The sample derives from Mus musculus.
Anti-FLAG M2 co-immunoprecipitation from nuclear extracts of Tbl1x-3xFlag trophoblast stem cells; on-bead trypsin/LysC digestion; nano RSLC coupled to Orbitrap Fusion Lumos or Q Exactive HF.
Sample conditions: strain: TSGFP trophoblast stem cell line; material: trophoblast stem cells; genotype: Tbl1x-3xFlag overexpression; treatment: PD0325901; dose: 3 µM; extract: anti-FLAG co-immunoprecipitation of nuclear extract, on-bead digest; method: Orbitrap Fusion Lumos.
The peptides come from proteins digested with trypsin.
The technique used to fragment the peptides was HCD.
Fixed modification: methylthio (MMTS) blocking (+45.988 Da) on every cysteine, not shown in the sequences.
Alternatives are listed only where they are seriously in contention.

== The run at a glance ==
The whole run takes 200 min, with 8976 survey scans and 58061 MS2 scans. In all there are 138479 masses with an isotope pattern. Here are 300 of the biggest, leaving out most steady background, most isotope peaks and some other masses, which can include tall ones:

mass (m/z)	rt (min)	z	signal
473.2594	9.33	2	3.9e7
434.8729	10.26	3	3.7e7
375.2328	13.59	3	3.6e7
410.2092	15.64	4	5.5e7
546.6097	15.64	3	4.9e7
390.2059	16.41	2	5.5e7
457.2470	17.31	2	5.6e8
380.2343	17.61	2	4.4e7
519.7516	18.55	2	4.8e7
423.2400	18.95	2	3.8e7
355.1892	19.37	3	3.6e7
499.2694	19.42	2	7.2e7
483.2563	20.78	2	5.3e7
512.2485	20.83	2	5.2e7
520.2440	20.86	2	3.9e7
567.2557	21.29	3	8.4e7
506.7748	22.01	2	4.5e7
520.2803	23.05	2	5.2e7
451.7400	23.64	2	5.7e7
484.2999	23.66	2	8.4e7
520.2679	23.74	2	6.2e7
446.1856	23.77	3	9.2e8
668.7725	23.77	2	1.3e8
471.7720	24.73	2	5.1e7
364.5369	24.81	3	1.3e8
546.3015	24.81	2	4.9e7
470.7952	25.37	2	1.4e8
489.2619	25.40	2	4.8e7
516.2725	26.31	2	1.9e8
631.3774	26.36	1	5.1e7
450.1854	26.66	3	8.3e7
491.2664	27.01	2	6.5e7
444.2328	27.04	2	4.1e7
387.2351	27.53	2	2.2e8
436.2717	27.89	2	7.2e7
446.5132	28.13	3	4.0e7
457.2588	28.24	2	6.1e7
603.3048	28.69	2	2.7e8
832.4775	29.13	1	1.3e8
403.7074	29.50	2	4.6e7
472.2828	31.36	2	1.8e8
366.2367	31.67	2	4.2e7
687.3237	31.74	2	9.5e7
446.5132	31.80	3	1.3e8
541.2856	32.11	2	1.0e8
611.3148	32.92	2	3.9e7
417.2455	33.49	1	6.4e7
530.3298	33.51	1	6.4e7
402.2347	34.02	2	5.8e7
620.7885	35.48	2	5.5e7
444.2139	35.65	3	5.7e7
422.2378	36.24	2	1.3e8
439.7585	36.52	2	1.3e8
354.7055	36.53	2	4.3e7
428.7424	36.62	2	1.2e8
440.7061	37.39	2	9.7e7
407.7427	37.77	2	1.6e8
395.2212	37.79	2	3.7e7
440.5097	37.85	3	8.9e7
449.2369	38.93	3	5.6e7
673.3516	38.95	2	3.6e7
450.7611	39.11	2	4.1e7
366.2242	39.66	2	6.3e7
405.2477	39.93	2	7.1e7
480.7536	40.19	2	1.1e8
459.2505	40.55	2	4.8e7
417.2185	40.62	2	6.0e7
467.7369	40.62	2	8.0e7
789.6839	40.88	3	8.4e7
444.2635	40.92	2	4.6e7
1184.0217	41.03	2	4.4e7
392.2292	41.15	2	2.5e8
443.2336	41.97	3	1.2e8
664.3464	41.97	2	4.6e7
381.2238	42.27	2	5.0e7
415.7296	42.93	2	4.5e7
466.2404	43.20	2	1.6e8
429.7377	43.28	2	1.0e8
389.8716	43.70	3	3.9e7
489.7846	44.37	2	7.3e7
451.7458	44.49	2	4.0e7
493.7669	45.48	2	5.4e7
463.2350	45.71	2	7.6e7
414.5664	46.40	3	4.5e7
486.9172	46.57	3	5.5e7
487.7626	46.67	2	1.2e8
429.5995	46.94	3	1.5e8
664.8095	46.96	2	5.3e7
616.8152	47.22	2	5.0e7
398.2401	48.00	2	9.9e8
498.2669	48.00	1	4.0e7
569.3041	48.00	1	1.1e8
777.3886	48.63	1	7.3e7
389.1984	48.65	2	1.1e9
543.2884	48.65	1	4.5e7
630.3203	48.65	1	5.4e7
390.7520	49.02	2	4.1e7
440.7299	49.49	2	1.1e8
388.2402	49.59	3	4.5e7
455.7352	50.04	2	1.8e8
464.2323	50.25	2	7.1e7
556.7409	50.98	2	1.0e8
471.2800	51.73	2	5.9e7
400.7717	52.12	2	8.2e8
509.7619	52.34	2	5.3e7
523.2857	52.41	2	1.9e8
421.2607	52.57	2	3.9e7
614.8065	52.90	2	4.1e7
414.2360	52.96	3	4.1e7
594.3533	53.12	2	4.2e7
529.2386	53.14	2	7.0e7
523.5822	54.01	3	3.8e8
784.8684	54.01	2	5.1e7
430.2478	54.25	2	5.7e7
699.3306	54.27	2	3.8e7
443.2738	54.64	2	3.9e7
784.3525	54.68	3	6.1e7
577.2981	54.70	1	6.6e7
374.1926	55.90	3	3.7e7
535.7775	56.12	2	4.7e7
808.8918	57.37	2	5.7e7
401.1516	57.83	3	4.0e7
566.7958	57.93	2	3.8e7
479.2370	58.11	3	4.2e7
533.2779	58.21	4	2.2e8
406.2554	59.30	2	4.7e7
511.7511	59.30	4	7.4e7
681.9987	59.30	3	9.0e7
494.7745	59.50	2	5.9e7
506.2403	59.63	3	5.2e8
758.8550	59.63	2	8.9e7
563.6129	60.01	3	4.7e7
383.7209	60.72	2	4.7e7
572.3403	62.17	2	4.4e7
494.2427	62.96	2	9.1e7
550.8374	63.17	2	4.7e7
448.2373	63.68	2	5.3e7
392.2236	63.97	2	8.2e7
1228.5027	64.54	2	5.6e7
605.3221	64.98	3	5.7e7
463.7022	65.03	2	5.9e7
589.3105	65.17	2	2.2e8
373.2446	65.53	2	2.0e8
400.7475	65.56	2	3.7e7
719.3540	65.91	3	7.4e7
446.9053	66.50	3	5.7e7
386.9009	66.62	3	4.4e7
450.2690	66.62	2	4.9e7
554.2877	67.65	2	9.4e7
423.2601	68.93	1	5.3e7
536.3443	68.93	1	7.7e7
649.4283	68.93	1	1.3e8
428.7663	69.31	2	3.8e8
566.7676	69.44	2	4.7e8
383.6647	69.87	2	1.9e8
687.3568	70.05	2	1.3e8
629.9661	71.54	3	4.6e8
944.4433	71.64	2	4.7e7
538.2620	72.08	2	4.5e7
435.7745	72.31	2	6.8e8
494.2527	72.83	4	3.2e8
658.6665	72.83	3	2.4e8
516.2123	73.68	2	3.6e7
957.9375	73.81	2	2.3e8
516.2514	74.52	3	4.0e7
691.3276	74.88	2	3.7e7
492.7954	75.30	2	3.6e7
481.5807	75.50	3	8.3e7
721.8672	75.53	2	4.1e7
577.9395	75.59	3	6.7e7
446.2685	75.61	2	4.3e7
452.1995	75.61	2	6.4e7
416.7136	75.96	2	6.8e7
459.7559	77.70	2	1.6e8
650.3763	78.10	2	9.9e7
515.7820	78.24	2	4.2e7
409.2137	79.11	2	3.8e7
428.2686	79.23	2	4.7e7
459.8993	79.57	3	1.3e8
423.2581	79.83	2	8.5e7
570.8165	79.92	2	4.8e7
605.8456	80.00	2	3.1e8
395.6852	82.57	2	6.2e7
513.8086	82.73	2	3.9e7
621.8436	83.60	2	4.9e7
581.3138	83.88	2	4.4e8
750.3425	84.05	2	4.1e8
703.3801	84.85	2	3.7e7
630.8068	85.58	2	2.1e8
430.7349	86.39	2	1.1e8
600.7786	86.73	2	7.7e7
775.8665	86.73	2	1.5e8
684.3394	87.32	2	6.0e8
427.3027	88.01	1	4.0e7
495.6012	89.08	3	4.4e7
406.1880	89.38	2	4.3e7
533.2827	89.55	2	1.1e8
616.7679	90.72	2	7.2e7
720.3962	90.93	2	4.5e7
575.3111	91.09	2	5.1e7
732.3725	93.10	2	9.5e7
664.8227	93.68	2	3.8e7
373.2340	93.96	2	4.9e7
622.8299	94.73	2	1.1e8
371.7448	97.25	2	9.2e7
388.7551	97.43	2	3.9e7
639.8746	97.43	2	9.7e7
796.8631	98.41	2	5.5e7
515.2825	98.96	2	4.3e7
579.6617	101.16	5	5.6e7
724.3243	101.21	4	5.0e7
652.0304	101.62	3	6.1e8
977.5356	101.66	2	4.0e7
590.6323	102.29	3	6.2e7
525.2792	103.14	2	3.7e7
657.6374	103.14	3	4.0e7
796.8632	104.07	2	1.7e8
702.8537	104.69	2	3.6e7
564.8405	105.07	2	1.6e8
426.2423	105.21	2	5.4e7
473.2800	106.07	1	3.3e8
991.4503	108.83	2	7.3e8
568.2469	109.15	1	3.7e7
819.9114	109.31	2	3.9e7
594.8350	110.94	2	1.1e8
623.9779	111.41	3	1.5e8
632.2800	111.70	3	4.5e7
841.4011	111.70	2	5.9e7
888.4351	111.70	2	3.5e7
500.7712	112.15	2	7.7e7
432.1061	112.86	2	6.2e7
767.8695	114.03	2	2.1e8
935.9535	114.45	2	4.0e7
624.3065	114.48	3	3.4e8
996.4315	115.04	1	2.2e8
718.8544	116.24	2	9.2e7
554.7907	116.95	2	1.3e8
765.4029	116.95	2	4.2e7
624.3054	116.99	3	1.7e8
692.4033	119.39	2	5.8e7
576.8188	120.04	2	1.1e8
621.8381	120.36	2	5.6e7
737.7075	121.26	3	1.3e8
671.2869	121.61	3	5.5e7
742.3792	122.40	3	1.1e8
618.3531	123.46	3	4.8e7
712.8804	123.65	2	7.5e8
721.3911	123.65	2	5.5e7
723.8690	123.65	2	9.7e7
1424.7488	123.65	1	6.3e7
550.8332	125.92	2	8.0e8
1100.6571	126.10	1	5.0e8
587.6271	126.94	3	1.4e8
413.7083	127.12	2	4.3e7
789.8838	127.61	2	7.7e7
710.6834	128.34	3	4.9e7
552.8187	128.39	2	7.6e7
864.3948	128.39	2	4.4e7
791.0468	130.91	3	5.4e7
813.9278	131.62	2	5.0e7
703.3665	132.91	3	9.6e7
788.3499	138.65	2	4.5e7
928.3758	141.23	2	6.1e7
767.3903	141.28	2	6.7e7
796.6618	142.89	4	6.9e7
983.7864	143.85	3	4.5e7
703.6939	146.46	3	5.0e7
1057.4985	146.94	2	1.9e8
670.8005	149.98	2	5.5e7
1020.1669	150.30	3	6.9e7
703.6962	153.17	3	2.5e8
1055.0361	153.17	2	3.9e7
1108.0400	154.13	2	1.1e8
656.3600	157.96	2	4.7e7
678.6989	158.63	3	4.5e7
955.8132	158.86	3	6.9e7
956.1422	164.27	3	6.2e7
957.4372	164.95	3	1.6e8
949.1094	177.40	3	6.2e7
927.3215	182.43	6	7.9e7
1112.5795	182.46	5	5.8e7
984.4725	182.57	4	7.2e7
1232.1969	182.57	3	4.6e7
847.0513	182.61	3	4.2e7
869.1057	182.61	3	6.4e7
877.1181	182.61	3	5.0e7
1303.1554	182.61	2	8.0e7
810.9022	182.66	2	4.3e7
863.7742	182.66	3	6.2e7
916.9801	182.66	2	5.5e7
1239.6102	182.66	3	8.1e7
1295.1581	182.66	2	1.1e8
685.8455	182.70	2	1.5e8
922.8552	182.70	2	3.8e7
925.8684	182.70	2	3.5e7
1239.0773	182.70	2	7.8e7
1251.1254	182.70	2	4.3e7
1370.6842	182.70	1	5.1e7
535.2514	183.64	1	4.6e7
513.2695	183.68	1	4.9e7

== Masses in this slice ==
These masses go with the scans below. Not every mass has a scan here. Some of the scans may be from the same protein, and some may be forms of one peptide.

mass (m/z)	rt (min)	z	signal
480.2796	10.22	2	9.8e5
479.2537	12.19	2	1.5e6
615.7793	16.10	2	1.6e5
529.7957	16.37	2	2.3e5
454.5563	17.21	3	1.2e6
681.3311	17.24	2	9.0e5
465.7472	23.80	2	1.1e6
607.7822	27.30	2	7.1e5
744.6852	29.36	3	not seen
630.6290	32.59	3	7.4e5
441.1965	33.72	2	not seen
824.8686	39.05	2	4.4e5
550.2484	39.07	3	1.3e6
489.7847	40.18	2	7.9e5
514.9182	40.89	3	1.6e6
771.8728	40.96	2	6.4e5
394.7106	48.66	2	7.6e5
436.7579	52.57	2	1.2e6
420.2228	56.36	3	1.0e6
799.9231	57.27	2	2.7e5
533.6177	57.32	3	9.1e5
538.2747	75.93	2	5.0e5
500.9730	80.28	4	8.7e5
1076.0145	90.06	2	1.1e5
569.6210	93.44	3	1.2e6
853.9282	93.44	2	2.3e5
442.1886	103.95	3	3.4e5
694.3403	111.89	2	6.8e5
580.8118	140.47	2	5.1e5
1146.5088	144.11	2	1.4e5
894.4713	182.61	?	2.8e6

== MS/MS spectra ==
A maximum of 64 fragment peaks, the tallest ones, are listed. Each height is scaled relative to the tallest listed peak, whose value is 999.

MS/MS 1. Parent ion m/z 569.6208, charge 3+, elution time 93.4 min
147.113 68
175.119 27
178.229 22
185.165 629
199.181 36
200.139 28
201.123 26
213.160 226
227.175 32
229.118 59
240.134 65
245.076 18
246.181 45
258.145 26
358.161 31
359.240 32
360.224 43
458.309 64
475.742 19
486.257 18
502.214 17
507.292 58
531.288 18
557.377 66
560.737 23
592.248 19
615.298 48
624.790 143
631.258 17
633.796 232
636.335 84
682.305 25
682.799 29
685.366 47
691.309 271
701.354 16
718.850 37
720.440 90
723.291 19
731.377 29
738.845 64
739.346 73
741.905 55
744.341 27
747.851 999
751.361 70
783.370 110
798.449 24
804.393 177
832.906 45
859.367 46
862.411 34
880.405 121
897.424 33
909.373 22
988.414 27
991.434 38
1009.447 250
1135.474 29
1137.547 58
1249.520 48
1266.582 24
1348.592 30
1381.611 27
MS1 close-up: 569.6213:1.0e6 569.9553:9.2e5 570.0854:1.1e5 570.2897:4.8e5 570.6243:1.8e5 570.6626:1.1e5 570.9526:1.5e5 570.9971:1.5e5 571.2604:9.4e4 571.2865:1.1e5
Ranking:
1) VILDEKEEDEFNVK, confident
Fragment annotation: y1+ (147.113), y2+ (246.181), y3+ (360.224), y4+ (507.292), y5+ (636.335), y6+ (751.361), y7+ (880.405), y8+ (1009.447), y9+ (1137.547), y10+ (1266.582), y10++ (633.796), y11+ (1381.611), y11++ (691.309), y12++ (747.851), y13++ (804.393), b2+ (213.160), y8-H2O+ (991.434), y10-H2O++ (624.790), y11-H2O++ (682.305), y11-NH3++ (682.799), y12-H2O++ (738.845), y12-NH3++ (739.346), a2+ (185.165), int IL-CO (199.181), int LD-CO (201.123), int IL (227.175), int LD (229.118), int EK-H2O (240.134), int DE (245.076), int EK (258.145), int LDE (358.161), int LDEK (486.257), int DEKE (502.214)

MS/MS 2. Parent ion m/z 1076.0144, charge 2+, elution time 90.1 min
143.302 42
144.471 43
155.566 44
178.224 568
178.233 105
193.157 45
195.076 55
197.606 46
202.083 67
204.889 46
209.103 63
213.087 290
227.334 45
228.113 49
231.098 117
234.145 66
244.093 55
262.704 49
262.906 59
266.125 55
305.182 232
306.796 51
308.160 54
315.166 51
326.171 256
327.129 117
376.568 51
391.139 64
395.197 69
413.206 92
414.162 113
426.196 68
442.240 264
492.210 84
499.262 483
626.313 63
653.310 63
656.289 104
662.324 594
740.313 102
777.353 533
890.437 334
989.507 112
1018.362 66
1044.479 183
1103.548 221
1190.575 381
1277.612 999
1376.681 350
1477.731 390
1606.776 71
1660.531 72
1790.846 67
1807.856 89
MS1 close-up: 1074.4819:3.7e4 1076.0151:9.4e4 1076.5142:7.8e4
Ranking:
1) ETLSNETVSSNVIDYGHASK, confident
Fragment annotation: y2+ (234.145), y3+ (305.182), y4+ (442.240), y5+ (499.262), y6+ (662.324), y7+ (777.353), y8+ (890.437), y9+ (989.507), y10+ (1103.548), y11+ (1190.575), y12+ (1277.612), y13+ (1376.681), y14+ (1477.731), y15+ (1606.776), y17+ (1807.856), b2+ (231.098), b2-H2O+ (213.087), b3-H2O+ (326.171), b4-H2O+ (413.206), b6-H2O+ (656.289), int SN (202.083), int HA (209.103), int NE (244.093), int GHA (266.125), int LSN (315.166)

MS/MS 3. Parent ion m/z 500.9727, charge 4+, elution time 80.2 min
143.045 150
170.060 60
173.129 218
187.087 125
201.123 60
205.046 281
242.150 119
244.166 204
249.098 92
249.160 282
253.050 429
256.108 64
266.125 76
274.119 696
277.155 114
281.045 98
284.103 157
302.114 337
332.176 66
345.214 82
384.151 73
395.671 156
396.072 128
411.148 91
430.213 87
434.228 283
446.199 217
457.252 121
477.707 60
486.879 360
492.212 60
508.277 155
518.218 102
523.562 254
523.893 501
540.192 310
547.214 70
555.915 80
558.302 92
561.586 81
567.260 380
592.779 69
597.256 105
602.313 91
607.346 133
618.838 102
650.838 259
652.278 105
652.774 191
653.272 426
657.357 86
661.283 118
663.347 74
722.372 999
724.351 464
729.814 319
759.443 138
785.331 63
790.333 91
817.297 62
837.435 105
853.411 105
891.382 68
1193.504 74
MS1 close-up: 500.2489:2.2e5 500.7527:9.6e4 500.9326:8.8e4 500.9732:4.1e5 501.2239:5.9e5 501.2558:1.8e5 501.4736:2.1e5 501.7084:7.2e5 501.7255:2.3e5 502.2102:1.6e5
Ranking:
1) DWIQHQNTSTHIESCR, confident
Fragment annotation: y3+ (411.148), y4+ (540.192), y5+ (653.272), y6+ (790.333), y6++ (395.671), y7+ (891.382), y7++ (446.199), y10+ (1193.504), y10++ (597.256), y11++ (661.283), y12++ (729.814), y12+++ (486.879), y14+++ (567.260), b2+ (302.114), y11-H2O++ (652.278), y11-NH3++ (652.774), y13-NH3++ (785.331), b2-H2O+ (284.103), a2+ (274.119)

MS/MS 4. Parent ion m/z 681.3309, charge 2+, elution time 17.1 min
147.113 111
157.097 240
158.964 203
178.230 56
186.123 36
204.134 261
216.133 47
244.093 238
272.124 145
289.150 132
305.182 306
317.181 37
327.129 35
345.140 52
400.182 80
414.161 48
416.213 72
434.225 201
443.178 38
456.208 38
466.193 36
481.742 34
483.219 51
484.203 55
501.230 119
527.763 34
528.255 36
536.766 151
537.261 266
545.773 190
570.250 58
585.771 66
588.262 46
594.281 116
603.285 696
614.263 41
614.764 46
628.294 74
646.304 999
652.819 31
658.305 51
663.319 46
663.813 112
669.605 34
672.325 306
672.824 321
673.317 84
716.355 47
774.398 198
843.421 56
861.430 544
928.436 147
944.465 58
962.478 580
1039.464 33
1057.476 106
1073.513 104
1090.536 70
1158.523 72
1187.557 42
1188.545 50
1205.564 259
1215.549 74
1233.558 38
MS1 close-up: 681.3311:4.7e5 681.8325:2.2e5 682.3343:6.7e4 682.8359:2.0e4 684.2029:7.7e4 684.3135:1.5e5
Ranking:
1) GVDQTSKPDETGK, confident
Fragment annotation: y1+ (147.113), y2+ (204.134), y3+ (305.182), y4+ (434.225), y6+ (646.304), y7+ (774.398), y8+ (861.430), y9+ (962.478), y9++ (481.742), y10+ (1090.536), y10++ (545.773), y11+ (1205.564), y11++ (603.285), y12++ (652.819), b2+ (157.097), b3+ (272.124), b4+ (400.182), b5+ (501.230), b6+ (588.262), b7+ (716.355), b9+ (928.436), b10+ (1057.476), b11+ (1158.523), b12+ (1215.549), y2-H2O+ (186.123), y4-H2O+ (416.213), y6-H2O+ (628.294), y8-H2O+ (843.421), y9-H2O+ (944.465), y10-NH3+ (1073.513), y10-H2O++ (536.766), y10-NH3++ (537.261), y11-H2O+ (1187.557), y11-NH3+ (1188.545), y11-H2O++ (594.281), b5-H2O+ (483.219), b5-NH3+ (484.203), b6-H2O+ (570.250), b9-NH3++ (456.208), b10-H2O+ (1039.464), precursor-H2O++ (672.325), precursor-NH3++ (672.824), int SK (216.133), int DQ (244.093), int TSK (317.181), int DQT-H2O (327.129), int DQT (345.140), int PDET (443.178)

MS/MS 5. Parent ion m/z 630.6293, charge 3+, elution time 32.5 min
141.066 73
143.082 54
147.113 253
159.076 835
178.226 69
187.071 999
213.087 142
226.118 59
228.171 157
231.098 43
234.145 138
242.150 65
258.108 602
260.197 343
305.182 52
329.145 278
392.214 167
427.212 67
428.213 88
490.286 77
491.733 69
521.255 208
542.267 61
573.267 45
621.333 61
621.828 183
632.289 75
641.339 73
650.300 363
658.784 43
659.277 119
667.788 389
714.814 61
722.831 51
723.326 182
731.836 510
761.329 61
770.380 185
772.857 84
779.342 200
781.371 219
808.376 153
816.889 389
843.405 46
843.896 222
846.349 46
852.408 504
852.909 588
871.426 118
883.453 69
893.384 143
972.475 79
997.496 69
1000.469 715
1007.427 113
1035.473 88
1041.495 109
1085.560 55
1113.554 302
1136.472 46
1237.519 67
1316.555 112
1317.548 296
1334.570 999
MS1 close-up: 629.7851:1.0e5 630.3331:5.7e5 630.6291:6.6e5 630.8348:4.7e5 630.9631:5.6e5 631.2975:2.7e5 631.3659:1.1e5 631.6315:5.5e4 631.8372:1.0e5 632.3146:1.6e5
Ranking:
1) DAAAVKPTENNEEESASK, confident
Fragment annotation: y1+ (147.113), y2+ (234.145), y3+ (305.182), y4+ (392.214), y5+ (521.255), y6+ (650.300), y7+ (779.342), y8+ (893.384), y9+ (1007.427), y10+ (1136.472), y11+ (1237.519), y12+ (1334.570), y12++ (667.788), y13++ (731.836), y14++ (781.371), y15++ (816.889), y16++ (852.408), b2+ (187.071), b3+ (258.108), b4+ (329.145), b5+ (428.213), b9+ (883.453), b10+ (997.496), y6-H2O+ (632.289), y7-H2O+ (761.329), y12-H2O+ (1316.555), y12-NH3+ (1317.548), y12-H2O++ (658.784), y12-NH3++ (659.277), y13-H2O++ (722.831), y13-NH3++ (723.326), y14-NH3++ (772.857), y15-NH3++ (808.376), y16-H2O++ (843.405), y16-NH3++ (843.896), a2+ (159.076), int AA (143.082), int TE-H2O (213.087), int VK (228.171), int TE (231.098), int AAV (242.150), y16++ M+1 (852.909)

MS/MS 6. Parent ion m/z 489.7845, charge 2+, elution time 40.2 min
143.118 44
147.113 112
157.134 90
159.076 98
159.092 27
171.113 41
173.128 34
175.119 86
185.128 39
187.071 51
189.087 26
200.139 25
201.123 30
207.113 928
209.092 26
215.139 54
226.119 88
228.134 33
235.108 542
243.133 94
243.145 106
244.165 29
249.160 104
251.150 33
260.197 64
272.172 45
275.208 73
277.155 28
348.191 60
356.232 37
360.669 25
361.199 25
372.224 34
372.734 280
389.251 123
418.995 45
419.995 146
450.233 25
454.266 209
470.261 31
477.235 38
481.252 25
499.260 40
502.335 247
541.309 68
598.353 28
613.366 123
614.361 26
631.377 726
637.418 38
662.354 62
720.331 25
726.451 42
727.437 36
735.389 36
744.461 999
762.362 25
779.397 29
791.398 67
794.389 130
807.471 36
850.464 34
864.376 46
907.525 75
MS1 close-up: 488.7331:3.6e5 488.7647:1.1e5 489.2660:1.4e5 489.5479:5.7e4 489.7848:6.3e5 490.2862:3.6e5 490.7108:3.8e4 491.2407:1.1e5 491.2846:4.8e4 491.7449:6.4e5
Ranking:
1) AYIEINKK, confident
Fragment annotation: y1+ (147.113), y2+ (275.208), y3+ (389.251), y4+ (502.335), y5+ (631.377), y6+ (744.461), y6++ (372.734), y7+ (907.525), y7++ (454.266), b2+ (235.108), b3+ (348.191), b4+ (477.235), y3-NH3+ (372.224), y5-H2O+ (613.366), y6-H2O+ (726.451), y6-NH3+ (727.437), a2+ (207.113), int IN-CO (200.139), int IE-CO (215.139), int IN (228.134), int IE (243.133), int NK (243.145), int YI-CO (249.160), int YI (277.155), int INK (356.232), int IEIN (470.261)

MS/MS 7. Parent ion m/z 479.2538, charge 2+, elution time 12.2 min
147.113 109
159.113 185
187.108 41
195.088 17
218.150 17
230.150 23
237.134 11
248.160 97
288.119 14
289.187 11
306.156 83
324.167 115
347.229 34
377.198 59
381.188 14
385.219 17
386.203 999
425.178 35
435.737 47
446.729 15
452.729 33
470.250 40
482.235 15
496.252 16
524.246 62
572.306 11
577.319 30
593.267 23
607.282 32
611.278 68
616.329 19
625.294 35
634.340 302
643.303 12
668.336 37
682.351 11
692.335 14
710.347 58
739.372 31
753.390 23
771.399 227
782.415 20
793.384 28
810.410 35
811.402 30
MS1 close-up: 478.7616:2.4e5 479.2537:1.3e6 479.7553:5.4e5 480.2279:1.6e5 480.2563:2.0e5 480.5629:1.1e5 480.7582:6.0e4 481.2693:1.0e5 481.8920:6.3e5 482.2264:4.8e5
Ranking:
1) SVHGTEVTK, confident
Fragment annotation: y1+ (147.113), y2+ (248.160), y3+ (347.229), y5+ (577.319), y6+ (634.340), y7+ (771.399), y7++ (386.203), y8++ (435.737), b2+ (187.108), b3+ (324.167), b4+ (381.188), b5+ (482.235), b6+ (611.278), b7+ (710.347), b8+ (811.402), y2-H2O+ (230.150), y6-H2O+ (616.329), y7-H2O+ (753.390), y7-H2O++ (377.198), b3-H2O+ (306.156), b6-H2O+ (593.267), b7-H2O+ (692.335), b8-H2O+ (793.384), a2+ (159.113), a7+ (682.351), precursor-H2O++ (470.250), int HG (195.088), int VH (237.134), int GTE (288.119), int HGTE (425.178)

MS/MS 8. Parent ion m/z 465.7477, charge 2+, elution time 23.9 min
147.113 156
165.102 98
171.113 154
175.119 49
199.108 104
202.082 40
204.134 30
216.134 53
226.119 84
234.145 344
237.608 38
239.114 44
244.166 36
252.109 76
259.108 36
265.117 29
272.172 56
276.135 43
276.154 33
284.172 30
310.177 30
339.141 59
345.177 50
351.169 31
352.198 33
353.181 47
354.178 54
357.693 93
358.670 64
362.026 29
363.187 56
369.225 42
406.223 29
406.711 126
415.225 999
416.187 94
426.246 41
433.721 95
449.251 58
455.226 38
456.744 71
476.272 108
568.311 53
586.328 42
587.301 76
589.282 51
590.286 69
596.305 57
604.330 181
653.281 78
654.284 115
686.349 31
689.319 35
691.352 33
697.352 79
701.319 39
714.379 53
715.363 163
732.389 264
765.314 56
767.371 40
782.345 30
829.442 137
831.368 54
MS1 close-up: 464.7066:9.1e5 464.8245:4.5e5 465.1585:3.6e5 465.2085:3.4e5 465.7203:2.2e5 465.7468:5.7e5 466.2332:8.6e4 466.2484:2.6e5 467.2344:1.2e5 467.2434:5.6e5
Ranking:
1) TPQQLESK, confident
Fragment annotation: y1+ (147.113), y2+ (234.145), y3+ (363.187), y4+ (476.272), y5+ (604.330), y6+ (732.389), y7+ (829.442), y7++ (415.225), b2+ (199.108), b4+ (455.226), b5+ (568.311), b6+ (697.352), y2-H2O+ (216.134), y3-H2O+ (345.177), y5-NH3+ (587.301), y6-H2O+ (714.379), y6-NH3+ (715.363), y6-H2O++ (357.693), y7-H2O++ (406.223), y7-NH3++ (406.711), a2+ (171.113), precursor-H2O++ (456.744), int PQ (226.119), int PQQ (354.178), int PQQLE (596.305)

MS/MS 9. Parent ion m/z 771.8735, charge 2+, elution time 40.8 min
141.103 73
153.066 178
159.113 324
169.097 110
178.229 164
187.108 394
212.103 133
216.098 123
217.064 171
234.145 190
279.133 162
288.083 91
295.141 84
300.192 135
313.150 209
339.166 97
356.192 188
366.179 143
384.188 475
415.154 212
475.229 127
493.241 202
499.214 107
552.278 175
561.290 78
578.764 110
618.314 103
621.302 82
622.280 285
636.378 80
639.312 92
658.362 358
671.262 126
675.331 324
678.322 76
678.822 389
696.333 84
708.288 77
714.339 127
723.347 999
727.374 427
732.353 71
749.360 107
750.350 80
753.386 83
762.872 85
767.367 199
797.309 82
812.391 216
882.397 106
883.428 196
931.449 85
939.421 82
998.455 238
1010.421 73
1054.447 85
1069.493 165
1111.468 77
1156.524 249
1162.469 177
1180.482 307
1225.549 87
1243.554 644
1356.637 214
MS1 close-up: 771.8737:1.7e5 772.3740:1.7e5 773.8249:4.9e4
Ranking:
1) SVISSADAHGGPTESK, confident
Fragment annotation: y2+ (234.145), y5+ (561.290), y6+ (618.314), y7+ (675.331), y8+ (812.391), y9+ (883.428), y10+ (998.455), y11+ (1069.493), y12+ (1156.524), y12++ (578.764), y13+ (1243.554), y13++ (622.280), y14+ (1356.637), y14++ (678.822), b2+ (187.108), b3+ (300.192), y13-H2O+ (1225.549), b2-H2O+ (169.097), a2+ (159.113), precursor-H2O++ (762.872), int GGP (212.103), int GGPT (313.150)

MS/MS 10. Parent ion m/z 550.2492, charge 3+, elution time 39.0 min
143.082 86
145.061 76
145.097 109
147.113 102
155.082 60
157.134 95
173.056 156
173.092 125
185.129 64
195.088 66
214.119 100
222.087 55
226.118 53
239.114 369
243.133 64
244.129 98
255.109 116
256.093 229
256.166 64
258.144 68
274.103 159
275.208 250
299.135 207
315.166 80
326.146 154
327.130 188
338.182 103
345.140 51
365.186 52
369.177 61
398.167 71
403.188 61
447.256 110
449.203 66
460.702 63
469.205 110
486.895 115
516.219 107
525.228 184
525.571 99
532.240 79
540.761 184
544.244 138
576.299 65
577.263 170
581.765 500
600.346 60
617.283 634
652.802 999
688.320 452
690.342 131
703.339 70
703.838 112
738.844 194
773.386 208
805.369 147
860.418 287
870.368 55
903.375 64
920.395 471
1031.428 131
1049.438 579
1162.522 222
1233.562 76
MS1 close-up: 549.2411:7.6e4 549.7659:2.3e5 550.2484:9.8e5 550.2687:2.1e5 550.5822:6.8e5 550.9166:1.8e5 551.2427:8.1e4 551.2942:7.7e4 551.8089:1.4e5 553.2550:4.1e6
Ranking:
1) GDTAAALEDDNEGDKK, confident
Fragment annotation: y1+ (147.113), y2+ (275.208), y4+ (447.256), y5+ (576.299), y6+ (690.342), y7+ (805.369), y7++ (403.188), y8+ (920.395), y8++ (460.702), y9+ (1049.438), y9++ (525.228), y10+ (1162.522), y10++ (581.765), y11+ (1233.562), y11++ (617.283), y12++ (652.802), y13++ (688.320), y14++ (738.844), b2+ (173.056), b3+ (274.103), b4+ (345.140), y8-NH3+ (903.375), y9-H2O+ (1031.428), y9-H2O++ (516.219), b3-H2O+ (256.093), b4-H2O+ (327.130), b5-H2O+ (398.167), b6-H2O+ (469.205), a2+ (145.061), precursor-H2O+++ (544.244), int AA (143.082), int TA-CO (145.097), int TA-H2O (155.082), int AL-CO (157.134), int TA (173.092), int AL (185.129), int AAA (214.119), int LE (243.133), int DK (244.129), int AAL (256.166), int TAAA (315.166)

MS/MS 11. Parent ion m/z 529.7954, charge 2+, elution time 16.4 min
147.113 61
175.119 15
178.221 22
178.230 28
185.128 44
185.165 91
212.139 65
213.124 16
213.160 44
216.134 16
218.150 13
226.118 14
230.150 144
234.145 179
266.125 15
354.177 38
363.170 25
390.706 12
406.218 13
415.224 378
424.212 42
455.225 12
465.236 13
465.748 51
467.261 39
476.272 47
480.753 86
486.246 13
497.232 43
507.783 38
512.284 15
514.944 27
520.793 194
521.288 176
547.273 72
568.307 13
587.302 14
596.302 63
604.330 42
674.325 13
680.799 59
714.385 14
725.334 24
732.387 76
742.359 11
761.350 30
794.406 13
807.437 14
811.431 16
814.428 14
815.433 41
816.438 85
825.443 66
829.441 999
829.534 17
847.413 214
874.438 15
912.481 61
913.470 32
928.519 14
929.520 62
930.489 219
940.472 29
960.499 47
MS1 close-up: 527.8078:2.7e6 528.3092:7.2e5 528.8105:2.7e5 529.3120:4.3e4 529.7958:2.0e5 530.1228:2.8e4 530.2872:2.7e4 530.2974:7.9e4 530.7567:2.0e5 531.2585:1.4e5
Against scan 8, the neutral mass is about 128.10 Da heavier. Recurring here: that scan's y1+, y2+, y4+, y5+, y6+, y7+ and y7++. Moved by the same mass: scan 8's b6+ to 825.443 (b7+ here).
Ranking:
1) KTPQQLESK, confident
Fragment annotation: y1+ (147.113), y2+ (234.145), y4+ (476.272), y5+ (604.330), y6+ (732.387), y7+ (829.441), y7++ (415.224), y8+ (930.489), y8++ (465.748), b2+ (230.150), b7+ (825.443), b8+ (912.481), y2-H2O+ (216.134), y5-NH3+ (587.302), y6-H2O+ (714.385), y7-H2O+ (811.431), y7-H2O++ (406.218), y8-NH3+ (913.470), b2-H2O+ (212.139), b2-NH3+ (213.124), b7-H2O+ (807.437), precursor-H2O++ (520.793), int PQ (226.118), int PQQ (354.177), int TPQQ (455.225), int PQQL (467.261), int PQQLE (596.302)

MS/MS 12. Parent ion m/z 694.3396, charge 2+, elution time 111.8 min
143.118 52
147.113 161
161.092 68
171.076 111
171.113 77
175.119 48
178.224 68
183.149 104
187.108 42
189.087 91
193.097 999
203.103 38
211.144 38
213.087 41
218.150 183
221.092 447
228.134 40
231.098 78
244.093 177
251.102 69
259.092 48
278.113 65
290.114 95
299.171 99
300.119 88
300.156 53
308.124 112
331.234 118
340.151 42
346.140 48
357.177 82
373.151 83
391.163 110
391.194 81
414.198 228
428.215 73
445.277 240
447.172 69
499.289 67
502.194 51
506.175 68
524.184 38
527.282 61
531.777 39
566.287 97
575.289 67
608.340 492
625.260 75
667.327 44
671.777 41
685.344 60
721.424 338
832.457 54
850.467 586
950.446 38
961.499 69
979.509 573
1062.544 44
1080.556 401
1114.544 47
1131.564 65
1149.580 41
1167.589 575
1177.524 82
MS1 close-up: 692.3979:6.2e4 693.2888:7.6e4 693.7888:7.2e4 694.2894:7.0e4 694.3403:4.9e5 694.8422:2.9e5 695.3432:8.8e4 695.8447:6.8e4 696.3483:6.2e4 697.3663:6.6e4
Ranking:
1) GYSTEEIYNLAK, confident
Fragment annotation: y1+ (147.113), y2+ (218.150), y3+ (331.234), y4+ (445.277), y5+ (608.340), y6+ (721.424), y7+ (850.467), y8+ (979.509), y9+ (1080.556), y10+ (1167.589), b2+ (221.092), b3+ (308.124), y7-H2O+ (832.457), y8-H2O+ (961.499), y9-H2O+ (1062.544), y9-H2O++ (531.777), y10-H2O+ (1149.580), y10-H2O++ (575.289), b3-H2O+ (290.114), b4-H2O+ (391.163), a2+ (193.097), int ST-CO (161.092), int ST-H2O (171.076), int ST (189.087), int TE-CO (203.103), int TE-H2O (213.087), int NL (228.134), int TE (231.098), int YS (251.102), int EE (259.092), int YN (278.113), int NLA (299.171), int IYN (391.194), int STEE (447.172)

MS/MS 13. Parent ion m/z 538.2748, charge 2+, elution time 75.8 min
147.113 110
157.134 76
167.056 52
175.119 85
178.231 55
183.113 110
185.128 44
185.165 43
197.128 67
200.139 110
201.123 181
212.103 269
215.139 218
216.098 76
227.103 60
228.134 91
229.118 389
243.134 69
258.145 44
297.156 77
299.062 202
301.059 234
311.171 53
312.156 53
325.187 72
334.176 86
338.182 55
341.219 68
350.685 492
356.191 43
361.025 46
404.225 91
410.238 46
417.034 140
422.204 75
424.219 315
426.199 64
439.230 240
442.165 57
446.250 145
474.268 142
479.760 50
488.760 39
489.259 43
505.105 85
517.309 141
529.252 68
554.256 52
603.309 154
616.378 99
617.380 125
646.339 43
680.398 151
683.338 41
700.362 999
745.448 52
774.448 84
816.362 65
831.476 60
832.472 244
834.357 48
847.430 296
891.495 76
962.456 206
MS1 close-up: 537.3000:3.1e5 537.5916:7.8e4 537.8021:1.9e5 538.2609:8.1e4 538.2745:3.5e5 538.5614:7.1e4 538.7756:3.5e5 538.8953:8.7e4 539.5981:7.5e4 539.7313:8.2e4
Ranking:
1) LDFPEAQQK, confident
Fragment annotation: y1+ (147.113), y4+ (474.268), y5+ (603.309), y6+ (700.362), y6++ (350.685), y7+ (847.430), y7++ (424.219), y8+ (962.456), b2+ (229.118), y2-NH3+ (258.145), y6-NH3+ (683.338), a2+ (201.123), int PE (227.103), int PEAQ (426.199), int PEAQQ (554.256)

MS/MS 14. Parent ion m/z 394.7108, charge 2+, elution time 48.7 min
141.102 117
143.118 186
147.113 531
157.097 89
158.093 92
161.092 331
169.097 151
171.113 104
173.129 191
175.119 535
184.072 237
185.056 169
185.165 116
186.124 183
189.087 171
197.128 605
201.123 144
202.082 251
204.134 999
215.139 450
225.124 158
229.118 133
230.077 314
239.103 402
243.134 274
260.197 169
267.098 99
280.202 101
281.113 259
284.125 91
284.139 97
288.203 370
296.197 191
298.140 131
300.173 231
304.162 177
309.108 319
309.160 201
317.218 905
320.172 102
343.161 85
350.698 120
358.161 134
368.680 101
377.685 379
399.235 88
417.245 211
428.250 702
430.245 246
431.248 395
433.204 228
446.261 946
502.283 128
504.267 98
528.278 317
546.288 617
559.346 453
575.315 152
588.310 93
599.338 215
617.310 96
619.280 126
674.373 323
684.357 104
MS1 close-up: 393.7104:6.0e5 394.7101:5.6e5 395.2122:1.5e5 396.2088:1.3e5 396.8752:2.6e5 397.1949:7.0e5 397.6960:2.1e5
Ranking:
1) NDLELGK, confident
Fragment annotation: y1+ (147.113), y2+ (204.134), y3+ (317.218), y4+ (446.261), y5+ (559.346), y6+ (674.373), b2+ (230.077), b3+ (343.161), y2-H2O+ (186.124), y4-H2O+ (428.250), a2+ (202.082), int DLE (358.161)

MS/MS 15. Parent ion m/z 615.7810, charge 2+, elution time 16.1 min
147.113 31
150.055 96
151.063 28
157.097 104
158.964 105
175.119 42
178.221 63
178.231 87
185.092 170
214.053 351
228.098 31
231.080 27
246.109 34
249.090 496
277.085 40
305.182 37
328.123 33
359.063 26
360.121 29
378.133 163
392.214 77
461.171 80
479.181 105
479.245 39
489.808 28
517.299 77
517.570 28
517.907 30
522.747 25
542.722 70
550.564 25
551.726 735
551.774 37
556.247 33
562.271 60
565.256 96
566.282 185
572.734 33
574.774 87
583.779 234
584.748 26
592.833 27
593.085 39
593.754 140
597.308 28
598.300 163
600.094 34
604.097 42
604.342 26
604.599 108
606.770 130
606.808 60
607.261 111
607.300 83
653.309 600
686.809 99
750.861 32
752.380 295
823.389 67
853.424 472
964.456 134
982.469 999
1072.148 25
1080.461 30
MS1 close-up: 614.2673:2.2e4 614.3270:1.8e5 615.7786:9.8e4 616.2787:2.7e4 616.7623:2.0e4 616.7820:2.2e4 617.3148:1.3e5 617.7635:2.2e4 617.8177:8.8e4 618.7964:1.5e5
Ranking:
1) TM[Oxidation]ETVSSSSSAK, confident
Fragment annotation: y1+ (147.113), y3+ (305.182), y4+ (392.214), y5+ (479.245), y6+ (566.282), y7+ (653.309), y8+ (752.380), y9+ (853.424), y10+ (982.469), y11++ (565.256), b2+ (249.090), b3+ (378.133), b4+ (479.181), y10-H2O+ (964.456), y11-H2O++ (556.247), b2-CH4SO+ (185.092), b2-H2O+ (231.080), b3-H2O+ (360.121), b4-H2O+ (461.171), precursor-CH4SO++ (583.779), precursor-H2O++ (606.770), precursor-NH3++ (607.261), int SSA-H2O (228.098), int SSA (246.109), int M[Oxidation]E (277.085)

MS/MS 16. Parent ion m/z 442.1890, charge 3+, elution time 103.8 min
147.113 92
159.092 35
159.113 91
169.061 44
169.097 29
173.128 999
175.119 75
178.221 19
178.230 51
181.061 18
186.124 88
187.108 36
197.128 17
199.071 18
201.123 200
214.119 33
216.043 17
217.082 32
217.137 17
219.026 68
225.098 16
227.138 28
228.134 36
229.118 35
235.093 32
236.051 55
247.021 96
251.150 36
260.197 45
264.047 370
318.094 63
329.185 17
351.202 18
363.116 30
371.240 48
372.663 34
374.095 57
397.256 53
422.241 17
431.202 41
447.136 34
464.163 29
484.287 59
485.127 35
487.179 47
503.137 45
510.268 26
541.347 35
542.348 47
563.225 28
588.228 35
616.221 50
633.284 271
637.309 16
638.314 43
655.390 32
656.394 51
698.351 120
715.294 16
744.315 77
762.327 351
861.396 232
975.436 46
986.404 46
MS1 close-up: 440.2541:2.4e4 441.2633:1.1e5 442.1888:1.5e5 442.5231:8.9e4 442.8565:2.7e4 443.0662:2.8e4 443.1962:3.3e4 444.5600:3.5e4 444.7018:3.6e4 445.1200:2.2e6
Ranking:
1) SLCNVECSHLK, confident
Fragment annotation: y1+ (147.113), y2+ (260.197), y3+ (397.256), y4+ (484.287), y5+ (633.284), y6+ (762.327), y7+ (861.396), y7++ (431.202), y8+ (975.436), b2+ (201.123), b4+ (464.163), y6-H2O+ (744.315), y6-H2O++ (372.663), b4-NH3+ (447.136), a2+ (173.128), int NV-CO (186.124), int NV (214.119), int SH (225.098), int VE (229.118), int CN-CO (236.051), int HL (251.150), int CN (264.047), int CNV (363.116), int CSH (374.095), int CSHL (487.179), int ECSH (503.137)

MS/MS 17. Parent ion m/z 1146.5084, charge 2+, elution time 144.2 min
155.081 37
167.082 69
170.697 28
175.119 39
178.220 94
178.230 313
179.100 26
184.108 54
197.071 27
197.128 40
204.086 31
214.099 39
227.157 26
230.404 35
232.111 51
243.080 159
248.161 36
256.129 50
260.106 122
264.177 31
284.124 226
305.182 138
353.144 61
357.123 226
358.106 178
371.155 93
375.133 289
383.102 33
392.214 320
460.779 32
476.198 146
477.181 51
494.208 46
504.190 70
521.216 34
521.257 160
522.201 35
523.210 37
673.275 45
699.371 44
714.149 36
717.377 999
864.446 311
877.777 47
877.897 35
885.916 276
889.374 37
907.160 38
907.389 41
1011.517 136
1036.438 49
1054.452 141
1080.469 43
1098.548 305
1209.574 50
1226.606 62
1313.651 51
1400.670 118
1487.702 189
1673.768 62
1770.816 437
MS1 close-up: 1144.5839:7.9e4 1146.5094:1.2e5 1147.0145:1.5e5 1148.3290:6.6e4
Ranking:
1) QMDFPGESSSQSFFPVESGTK, confident
Fragment annotation: y2+ (248.161), y3+ (305.182), y4+ (392.214), y5+ (521.257), y7+ (717.377), y8+ (864.446), y9+ (1011.517), y10+ (1098.548), y11+ (1226.606), y13+ (1400.670), y14+ (1487.702), y16+ (1673.768), y17+ (1770.816), y17++ (885.916), b2+ (260.106), b3+ (375.133), b4+ (522.201), y7-H2O+ (699.371), y11-NH3+ (1209.574), b2-NH3+ (243.080), b3-H2O+ (357.123), b3-NH3+ (358.106), b4-H2O+ (504.190), a2+ (232.111), a4+ (494.208), int PG (155.081), int PV (197.128), int PGE (284.124), int PGES (371.155)

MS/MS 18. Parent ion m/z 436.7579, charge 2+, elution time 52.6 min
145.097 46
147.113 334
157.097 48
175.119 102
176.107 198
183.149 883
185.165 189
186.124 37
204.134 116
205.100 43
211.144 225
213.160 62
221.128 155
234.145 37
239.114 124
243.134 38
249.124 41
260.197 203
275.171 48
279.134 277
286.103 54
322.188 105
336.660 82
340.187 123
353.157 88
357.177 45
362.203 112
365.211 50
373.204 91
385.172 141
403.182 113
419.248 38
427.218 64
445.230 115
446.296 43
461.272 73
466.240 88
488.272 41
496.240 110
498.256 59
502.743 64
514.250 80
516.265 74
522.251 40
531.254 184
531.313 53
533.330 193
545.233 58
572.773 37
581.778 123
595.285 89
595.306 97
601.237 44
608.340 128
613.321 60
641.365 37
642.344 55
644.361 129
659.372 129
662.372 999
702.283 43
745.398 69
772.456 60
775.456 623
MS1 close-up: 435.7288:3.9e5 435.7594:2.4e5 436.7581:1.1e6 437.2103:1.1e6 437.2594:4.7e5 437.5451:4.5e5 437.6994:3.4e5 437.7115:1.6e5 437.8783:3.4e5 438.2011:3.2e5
Ranking:
1) PIESSVIK, confident
Fragment annotation: y1+ (147.113), y2+ (260.197), y4+ (446.296), y5+ (533.330), y6+ (662.372), y7+ (775.456), b2+ (211.144), b3+ (340.187), b4+ (427.218), b5+ (514.250), b6+ (613.321), y6-H2O+ (644.361), b5-H2O+ (496.240), b6-H2O+ (595.306), a2+ (183.149), int VI-CO (185.165), int VI (213.160), int IE (243.134), int ESSV (403.182)

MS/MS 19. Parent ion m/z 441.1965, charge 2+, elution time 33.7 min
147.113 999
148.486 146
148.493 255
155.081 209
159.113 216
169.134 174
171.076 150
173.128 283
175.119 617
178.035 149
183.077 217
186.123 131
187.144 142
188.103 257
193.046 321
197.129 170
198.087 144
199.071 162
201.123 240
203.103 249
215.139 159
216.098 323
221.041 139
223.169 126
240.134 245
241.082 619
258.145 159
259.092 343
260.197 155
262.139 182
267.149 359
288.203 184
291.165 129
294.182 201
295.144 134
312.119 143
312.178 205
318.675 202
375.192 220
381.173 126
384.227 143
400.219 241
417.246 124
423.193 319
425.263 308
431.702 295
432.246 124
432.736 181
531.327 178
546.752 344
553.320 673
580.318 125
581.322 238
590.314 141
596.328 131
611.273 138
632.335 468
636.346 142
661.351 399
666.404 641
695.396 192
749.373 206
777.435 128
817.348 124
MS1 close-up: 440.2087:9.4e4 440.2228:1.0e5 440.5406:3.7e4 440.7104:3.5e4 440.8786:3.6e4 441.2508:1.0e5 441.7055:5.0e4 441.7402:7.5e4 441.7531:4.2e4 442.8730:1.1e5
Ranking:
1) CAANSEIK, probable
Fragment annotation: y1+ (147.113), y2+ (260.197), y5+ (590.314), y6+ (661.351), b2+ (221.041), a2+ (193.046)

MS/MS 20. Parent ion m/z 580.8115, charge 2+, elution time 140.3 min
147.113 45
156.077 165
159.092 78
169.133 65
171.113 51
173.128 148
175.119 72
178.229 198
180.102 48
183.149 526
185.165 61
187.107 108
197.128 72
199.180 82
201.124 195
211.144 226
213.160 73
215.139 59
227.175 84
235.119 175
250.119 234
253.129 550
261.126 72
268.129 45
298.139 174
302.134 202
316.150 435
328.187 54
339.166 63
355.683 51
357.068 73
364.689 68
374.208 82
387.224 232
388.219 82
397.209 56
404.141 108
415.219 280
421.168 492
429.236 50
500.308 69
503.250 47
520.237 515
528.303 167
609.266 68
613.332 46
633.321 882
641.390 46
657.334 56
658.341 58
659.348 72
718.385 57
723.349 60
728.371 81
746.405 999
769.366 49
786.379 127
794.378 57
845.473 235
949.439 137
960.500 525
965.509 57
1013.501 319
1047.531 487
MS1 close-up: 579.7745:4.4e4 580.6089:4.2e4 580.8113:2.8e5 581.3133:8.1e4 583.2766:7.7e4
Ranking:
1) ISDVLLVPCR, confident
Fragment annotation: y1+ (175.119), y3+ (421.168), y4+ (520.237), y5+ (633.321), y6+ (746.405), y7+ (845.473), y8+ (960.500), y9+ (1047.531), b2+ (201.124), b3+ (316.150), b4+ (415.219), b5+ (528.303), b6+ (641.390), y3-NH3+ (404.141), b3-H2O+ (298.139), b4-H2O+ (397.209), a2+ (173.128), a4+ (387.224), a5+ (500.308), int VP-CO (169.133), int VL-CO (185.165), int VP (197.128), int LL-CO (199.180), int VL (213.160), int LL (227.175), int SDV (302.134), int DVL (328.187)

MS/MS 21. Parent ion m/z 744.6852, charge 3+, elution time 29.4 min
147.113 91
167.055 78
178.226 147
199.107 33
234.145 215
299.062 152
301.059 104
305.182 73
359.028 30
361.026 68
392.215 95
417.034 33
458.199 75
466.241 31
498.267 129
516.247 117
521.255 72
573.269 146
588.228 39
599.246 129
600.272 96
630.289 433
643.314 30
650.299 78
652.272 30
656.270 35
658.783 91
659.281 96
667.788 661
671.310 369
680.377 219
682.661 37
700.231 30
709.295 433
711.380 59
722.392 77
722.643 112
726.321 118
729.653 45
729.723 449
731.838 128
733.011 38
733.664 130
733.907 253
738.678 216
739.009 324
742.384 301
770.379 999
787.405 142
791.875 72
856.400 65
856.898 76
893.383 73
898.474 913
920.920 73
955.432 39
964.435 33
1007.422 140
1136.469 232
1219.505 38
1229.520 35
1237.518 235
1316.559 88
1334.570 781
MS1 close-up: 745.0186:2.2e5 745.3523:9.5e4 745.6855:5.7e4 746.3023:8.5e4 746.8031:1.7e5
Compared with scan 5, the neutral mass is about 342.17 Da heavier. Shared peaks include that scan's y6+, y8+, y9+, y10+, y11+, y12+, y12++ and y13++. Shifted by that mass: scan 5's b3+ to 600.272 (b6+ here), b4+ to 671.310 (b7+ here), b5+ to 770.379 (b8+ here).
Ranking:
1) ADRDAAAVKPTENNEEESASK, confident
Fragment annotation: y1+ (147.113), y2+ (234.145), y3+ (305.182), y4+ (392.215), y5+ (521.255), y6+ (650.299), y8+ (893.383), y9+ (1007.422), y10+ (1136.469), y11+ (1237.518), y12+ (1334.570), y12++ (667.788), y13++ (731.838), y19+++ (682.661), b4+ (458.199), b6+ (600.272), b7+ (671.310), b8+ (770.379), b9+ (898.474), b10++ (498.267), b15++ (791.875), b16++ (856.400), b17++ (920.920), b18++ (964.435), y11-H2O+ (1219.505), y12-H2O+ (1316.559), y12-H2O++ (658.783), y12-NH3++ (659.281), b18-H2O++ (955.432), a7+ (643.314), a8+ (742.384), precursor-H2O+++ (738.678), precursor-NH3+++ (739.009), int PT (199.107), b16++ M+1 (856.898)

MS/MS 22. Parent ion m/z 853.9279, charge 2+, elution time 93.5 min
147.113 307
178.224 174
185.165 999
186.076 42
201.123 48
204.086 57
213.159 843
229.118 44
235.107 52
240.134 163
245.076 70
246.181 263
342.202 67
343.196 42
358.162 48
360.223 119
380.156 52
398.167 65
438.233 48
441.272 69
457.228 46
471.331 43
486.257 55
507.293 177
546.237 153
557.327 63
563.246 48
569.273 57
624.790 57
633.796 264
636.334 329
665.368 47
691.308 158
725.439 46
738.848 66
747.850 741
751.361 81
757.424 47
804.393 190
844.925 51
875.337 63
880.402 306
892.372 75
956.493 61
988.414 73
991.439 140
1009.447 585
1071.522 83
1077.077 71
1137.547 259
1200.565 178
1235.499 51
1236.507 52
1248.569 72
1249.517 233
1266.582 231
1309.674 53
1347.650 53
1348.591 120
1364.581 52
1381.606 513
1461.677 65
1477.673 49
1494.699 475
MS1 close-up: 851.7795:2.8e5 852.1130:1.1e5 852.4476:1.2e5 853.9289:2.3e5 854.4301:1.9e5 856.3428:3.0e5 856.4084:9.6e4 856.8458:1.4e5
The same neutral mass as scan 1, in a different charge state and at about the same time. The peaks in common include that scan's y8+, y9+, y10+, y10++, y11+, y11++, y12++ and y13++.
Ranking:
1) VILDEKEEDEFNVK, confident
Fragment annotation: y1+ (147.113), y2+ (246.181), y3+ (360.223), y4+ (507.293), y5+ (636.334), y6+ (751.361), y7+ (880.402), y8+ (1009.447), y9+ (1137.547), y9++ (569.273), y10+ (1266.582), y10++ (633.796), y11+ (1381.606), y11++ (691.308), y12+ (1494.699), y12++ (747.850), y13++ (804.393), b2+ (213.159), b4+ (441.272), b8+ (956.493), b9+ (1071.522), b10+ (1200.565), b12+ (1461.677), y3-NH3+ (343.196), y8-H2O+ (991.439), y10-H2O+ (1248.569), y10-H2O++ (624.790), y11-NH3+ (1364.581), y12-NH3+ (1477.673), y12-H2O++ (738.848), a2+ (185.165), precursor-H2O++ (844.925), int LD-CO (201.123), int LD (229.118), int DE (245.076), int ILD (342.202), int LDE (358.162), int LDEK (486.257)

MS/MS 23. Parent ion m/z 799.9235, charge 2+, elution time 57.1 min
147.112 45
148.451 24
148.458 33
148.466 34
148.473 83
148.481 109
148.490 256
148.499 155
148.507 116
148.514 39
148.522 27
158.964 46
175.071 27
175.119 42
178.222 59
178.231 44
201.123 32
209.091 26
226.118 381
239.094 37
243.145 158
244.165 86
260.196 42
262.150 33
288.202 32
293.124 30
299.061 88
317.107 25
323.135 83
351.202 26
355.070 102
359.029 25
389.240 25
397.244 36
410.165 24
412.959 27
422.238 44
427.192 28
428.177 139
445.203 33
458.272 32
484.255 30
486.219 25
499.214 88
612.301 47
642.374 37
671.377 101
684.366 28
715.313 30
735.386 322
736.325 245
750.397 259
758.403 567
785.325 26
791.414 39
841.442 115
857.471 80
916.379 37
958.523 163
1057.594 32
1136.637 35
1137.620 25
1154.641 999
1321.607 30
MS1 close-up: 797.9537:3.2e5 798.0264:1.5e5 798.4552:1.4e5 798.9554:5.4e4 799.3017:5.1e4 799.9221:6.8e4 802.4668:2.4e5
Ranking:
1) DSNKPVTVPANSEIK, confident
Fragment annotation: y1+ (147.112), y2+ (260.196), y3+ (389.240), y7+ (758.403), y8+ (857.471), y9+ (958.523), y10+ (1057.594), y11+ (1154.641), b3+ (317.107), b4+ (445.203), b8+ (841.442), y11-H2O+ (1136.637), y11-NH3+ (1137.620), b4-H2O+ (427.192), b4-NH3+ (428.177), a2+ (175.071), precursor-NH3++ (791.414), int PVTV (397.244), int PANSE (499.214), int PANSEI (612.301)

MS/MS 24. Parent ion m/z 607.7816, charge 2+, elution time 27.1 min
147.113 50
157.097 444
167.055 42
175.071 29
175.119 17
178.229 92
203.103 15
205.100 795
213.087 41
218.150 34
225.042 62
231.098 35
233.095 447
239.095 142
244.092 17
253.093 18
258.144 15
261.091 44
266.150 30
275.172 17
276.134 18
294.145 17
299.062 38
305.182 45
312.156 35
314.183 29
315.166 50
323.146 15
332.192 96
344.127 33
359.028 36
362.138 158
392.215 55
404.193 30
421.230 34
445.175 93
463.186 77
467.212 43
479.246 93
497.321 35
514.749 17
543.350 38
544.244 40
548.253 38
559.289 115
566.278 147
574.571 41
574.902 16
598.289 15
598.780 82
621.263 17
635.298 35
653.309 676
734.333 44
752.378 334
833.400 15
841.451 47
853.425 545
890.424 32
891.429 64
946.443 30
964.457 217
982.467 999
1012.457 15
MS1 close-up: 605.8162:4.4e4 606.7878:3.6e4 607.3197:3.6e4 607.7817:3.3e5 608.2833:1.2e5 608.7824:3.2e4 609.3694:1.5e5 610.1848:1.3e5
Against scan 15, the neutral mass is about 16.00 Da lighter. The peaks in common include that scan's y3+, y4+, y5+, y6+, y7+, y8+, y9+ and y10+. Moved by the same mass: scan 15's b2+ to 233.095, b3+ to 362.138, b4+ to 463.186.
Ranking:
1) TMETVSSSSSAK, confident
Fragment annotation: y1+ (147.113), y2+ (218.150), y3+ (305.182), y4+ (392.215), y5+ (479.246), y6+ (566.278), y7+ (653.309), y8+ (752.378), y9+ (853.425), y10+ (982.467), b2+ (233.095), b3+ (362.138), b4+ (463.186), y7-H2O+ (635.298), y10-H2O+ (964.457), y11-H2O++ (548.253), b3-H2O+ (344.127), b4-H2O+ (445.175), b5-H2O+ (544.244), a2+ (205.100), precursor-H2O++ (598.780), int SS (175.071), int ET-CO (203.103), int ET-H2O (213.087), int ET (231.098), int ME (261.091)

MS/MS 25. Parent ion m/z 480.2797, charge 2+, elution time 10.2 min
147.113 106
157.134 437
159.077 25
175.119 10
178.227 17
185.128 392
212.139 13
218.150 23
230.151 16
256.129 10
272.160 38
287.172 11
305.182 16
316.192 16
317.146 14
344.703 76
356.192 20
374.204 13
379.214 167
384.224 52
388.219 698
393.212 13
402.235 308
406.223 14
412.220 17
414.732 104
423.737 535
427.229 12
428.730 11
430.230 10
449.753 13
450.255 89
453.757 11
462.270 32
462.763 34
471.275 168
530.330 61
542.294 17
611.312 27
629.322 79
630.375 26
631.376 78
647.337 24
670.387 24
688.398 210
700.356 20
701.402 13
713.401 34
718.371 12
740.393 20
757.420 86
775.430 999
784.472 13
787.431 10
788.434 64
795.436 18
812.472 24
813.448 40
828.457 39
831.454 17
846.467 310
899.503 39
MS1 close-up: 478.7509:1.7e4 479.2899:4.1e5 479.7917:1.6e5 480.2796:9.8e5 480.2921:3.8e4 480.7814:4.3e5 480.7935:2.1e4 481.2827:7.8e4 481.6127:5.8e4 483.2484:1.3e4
Ranking:
1) LASGTKPSAK, confident
Fragment annotation: y1+ (147.113), y2+ (218.150), y3+ (305.182), y4+ (402.235), y5+ (530.330), y6+ (631.376), y6++ (316.192), y7+ (688.398), y7++ (344.703), y8+ (775.430), y8++ (388.219), y9+ (846.467), y9++ (423.737), b2+ (185.128), b3+ (272.160), b5+ (430.230), b9+ (813.448), y3-H2O+ (287.172), y4-H2O+ (384.224), y7-H2O+ (670.387), y8-H2O+ (757.420), y8-H2O++ (379.214), y9-H2O+ (828.457), y9-H2O++ (414.732), b5-H2O+ (412.220), b9-H2O+ (795.436), a2+ (157.134), precursor-H2O++ (471.275), int AS (159.077), int TK-H2O (212.139), int TK (230.151), int PSA (256.129), int ASGT (317.146), int SGTK (374.204)

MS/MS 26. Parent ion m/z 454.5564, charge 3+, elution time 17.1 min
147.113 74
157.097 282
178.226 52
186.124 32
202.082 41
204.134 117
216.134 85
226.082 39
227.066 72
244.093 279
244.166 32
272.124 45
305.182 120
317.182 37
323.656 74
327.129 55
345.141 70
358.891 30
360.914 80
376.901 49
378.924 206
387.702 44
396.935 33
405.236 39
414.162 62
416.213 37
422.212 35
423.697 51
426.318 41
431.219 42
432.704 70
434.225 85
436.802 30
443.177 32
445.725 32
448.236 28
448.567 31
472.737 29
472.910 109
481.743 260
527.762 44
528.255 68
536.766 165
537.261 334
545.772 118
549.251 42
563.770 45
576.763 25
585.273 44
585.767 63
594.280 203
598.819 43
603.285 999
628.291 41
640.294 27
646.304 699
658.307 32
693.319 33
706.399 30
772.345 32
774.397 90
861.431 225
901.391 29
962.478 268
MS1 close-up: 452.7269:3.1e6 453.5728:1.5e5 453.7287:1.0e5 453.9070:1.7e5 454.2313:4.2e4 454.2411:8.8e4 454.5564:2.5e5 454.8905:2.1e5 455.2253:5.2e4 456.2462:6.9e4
Same neutral mass as scan 4, at another charge and at about the same time. Shared peaks include that scan's y4+, y6+, y7+, y8+, y9+, y9++, y10++ and y11++.
Ranking:
1) GVDQTSKPDETGK, confident
Fragment annotation: y1+ (147.113), y2+ (204.134), y3+ (305.182), y4+ (434.225), y5+ (549.251), y6+ (646.304), y6++ (323.656), y7+ (774.397), y7++ (387.702), y8+ (861.431), y8++ (431.219), y9+ (962.478), y9++ (481.743), y10++ (545.772), y11++ (603.285), b2+ (157.097), b3+ (272.124), y2-H2O+ (186.124), y4-H2O+ (416.213), y6-H2O+ (628.291), y8-H2O++ (422.212), y9-H2O++ (472.737), y10-H2O++ (536.766), y10-NH3++ (537.261), y11-H2O++ (594.280), int SK (216.134), int DQ (244.093), int TSK (317.182), int DQT-H2O (327.129), int DQT (345.141), int PDET (443.177)

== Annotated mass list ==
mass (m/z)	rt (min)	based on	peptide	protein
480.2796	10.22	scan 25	LASGTKPSAK	Znf638
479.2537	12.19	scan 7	SVHGTEVTK	Znf638
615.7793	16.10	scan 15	TM[Oxidation]ETVSSSSSAK	Znf638
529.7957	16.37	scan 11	KTPQQLESK	Eif5b
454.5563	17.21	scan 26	GVDQTSKPDETGK	a variant or close relative of Znf638
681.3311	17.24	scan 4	GVDQTSKPDETGK	a variant or close relative of Znf638
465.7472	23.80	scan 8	TPQQLESK	Eif5b
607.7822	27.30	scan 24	TMETVSSSSSAK	Znf638
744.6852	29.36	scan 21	ADRDAAAVKPTENNEEESASK	Eif5b
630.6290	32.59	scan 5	DAAAVKPTENNEEESASK	Eif5b
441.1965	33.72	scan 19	CAANSEIK	a variant or close relative of Znf638
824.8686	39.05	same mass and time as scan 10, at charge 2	GDTAAALEDDNEGDKK	Eif5b
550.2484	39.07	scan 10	GDTAAALEDDNEGDKK	Eif5b
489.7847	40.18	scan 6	AYIEINKK	Znf638
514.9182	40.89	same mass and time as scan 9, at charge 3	SVISSADAHGGPTESK	Znf638
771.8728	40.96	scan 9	SVISSADAHGGPTESK	Znf638
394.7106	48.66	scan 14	NDLELGK	Znf638
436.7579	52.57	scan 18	PIESSVIK	Znf638
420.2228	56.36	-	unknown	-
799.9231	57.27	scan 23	DSNKPVTVPANSEIK	Znf638
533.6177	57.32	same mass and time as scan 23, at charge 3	DSNKPVTVPANSEIK	Znf638
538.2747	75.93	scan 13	LDFPEAQQK	Znf638
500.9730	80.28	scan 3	DWIQHQNTSTHIESCR	Znf638
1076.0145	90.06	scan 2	ETLSNETVSSNVIDYGHASK	Znf638
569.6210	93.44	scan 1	VILDEKEEDEFNVK	Znf638
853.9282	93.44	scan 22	VILDEKEEDEFNVK	Znf638
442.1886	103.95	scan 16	SLCNVECSHLK	Znf638
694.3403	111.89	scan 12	GYSTEEIYNLAK	Znf638
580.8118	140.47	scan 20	ISDVLLVPCR	Znf638
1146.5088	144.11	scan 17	QMDFPGESSSQSFFPVESGTK	Znf638
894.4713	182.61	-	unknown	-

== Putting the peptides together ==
- Scans 1, 2, 3, 4, 6, 7, 9, 12, 13, 14, 15, 16, 17, 18, 19, 20, 22, 23, 24, 25 and 26: 18 peptides of Zinc finger protein 638 (Znf638, Q61464) or of its close relatives.
- Scans 5, 8, 10, 11 and 21: 5 peptides of Eukaryotic translation initiation factor 5B (Eif5b, Q05D44). These scans cover residues 74-94, 298-313 and 452-460 of its 1216 residues.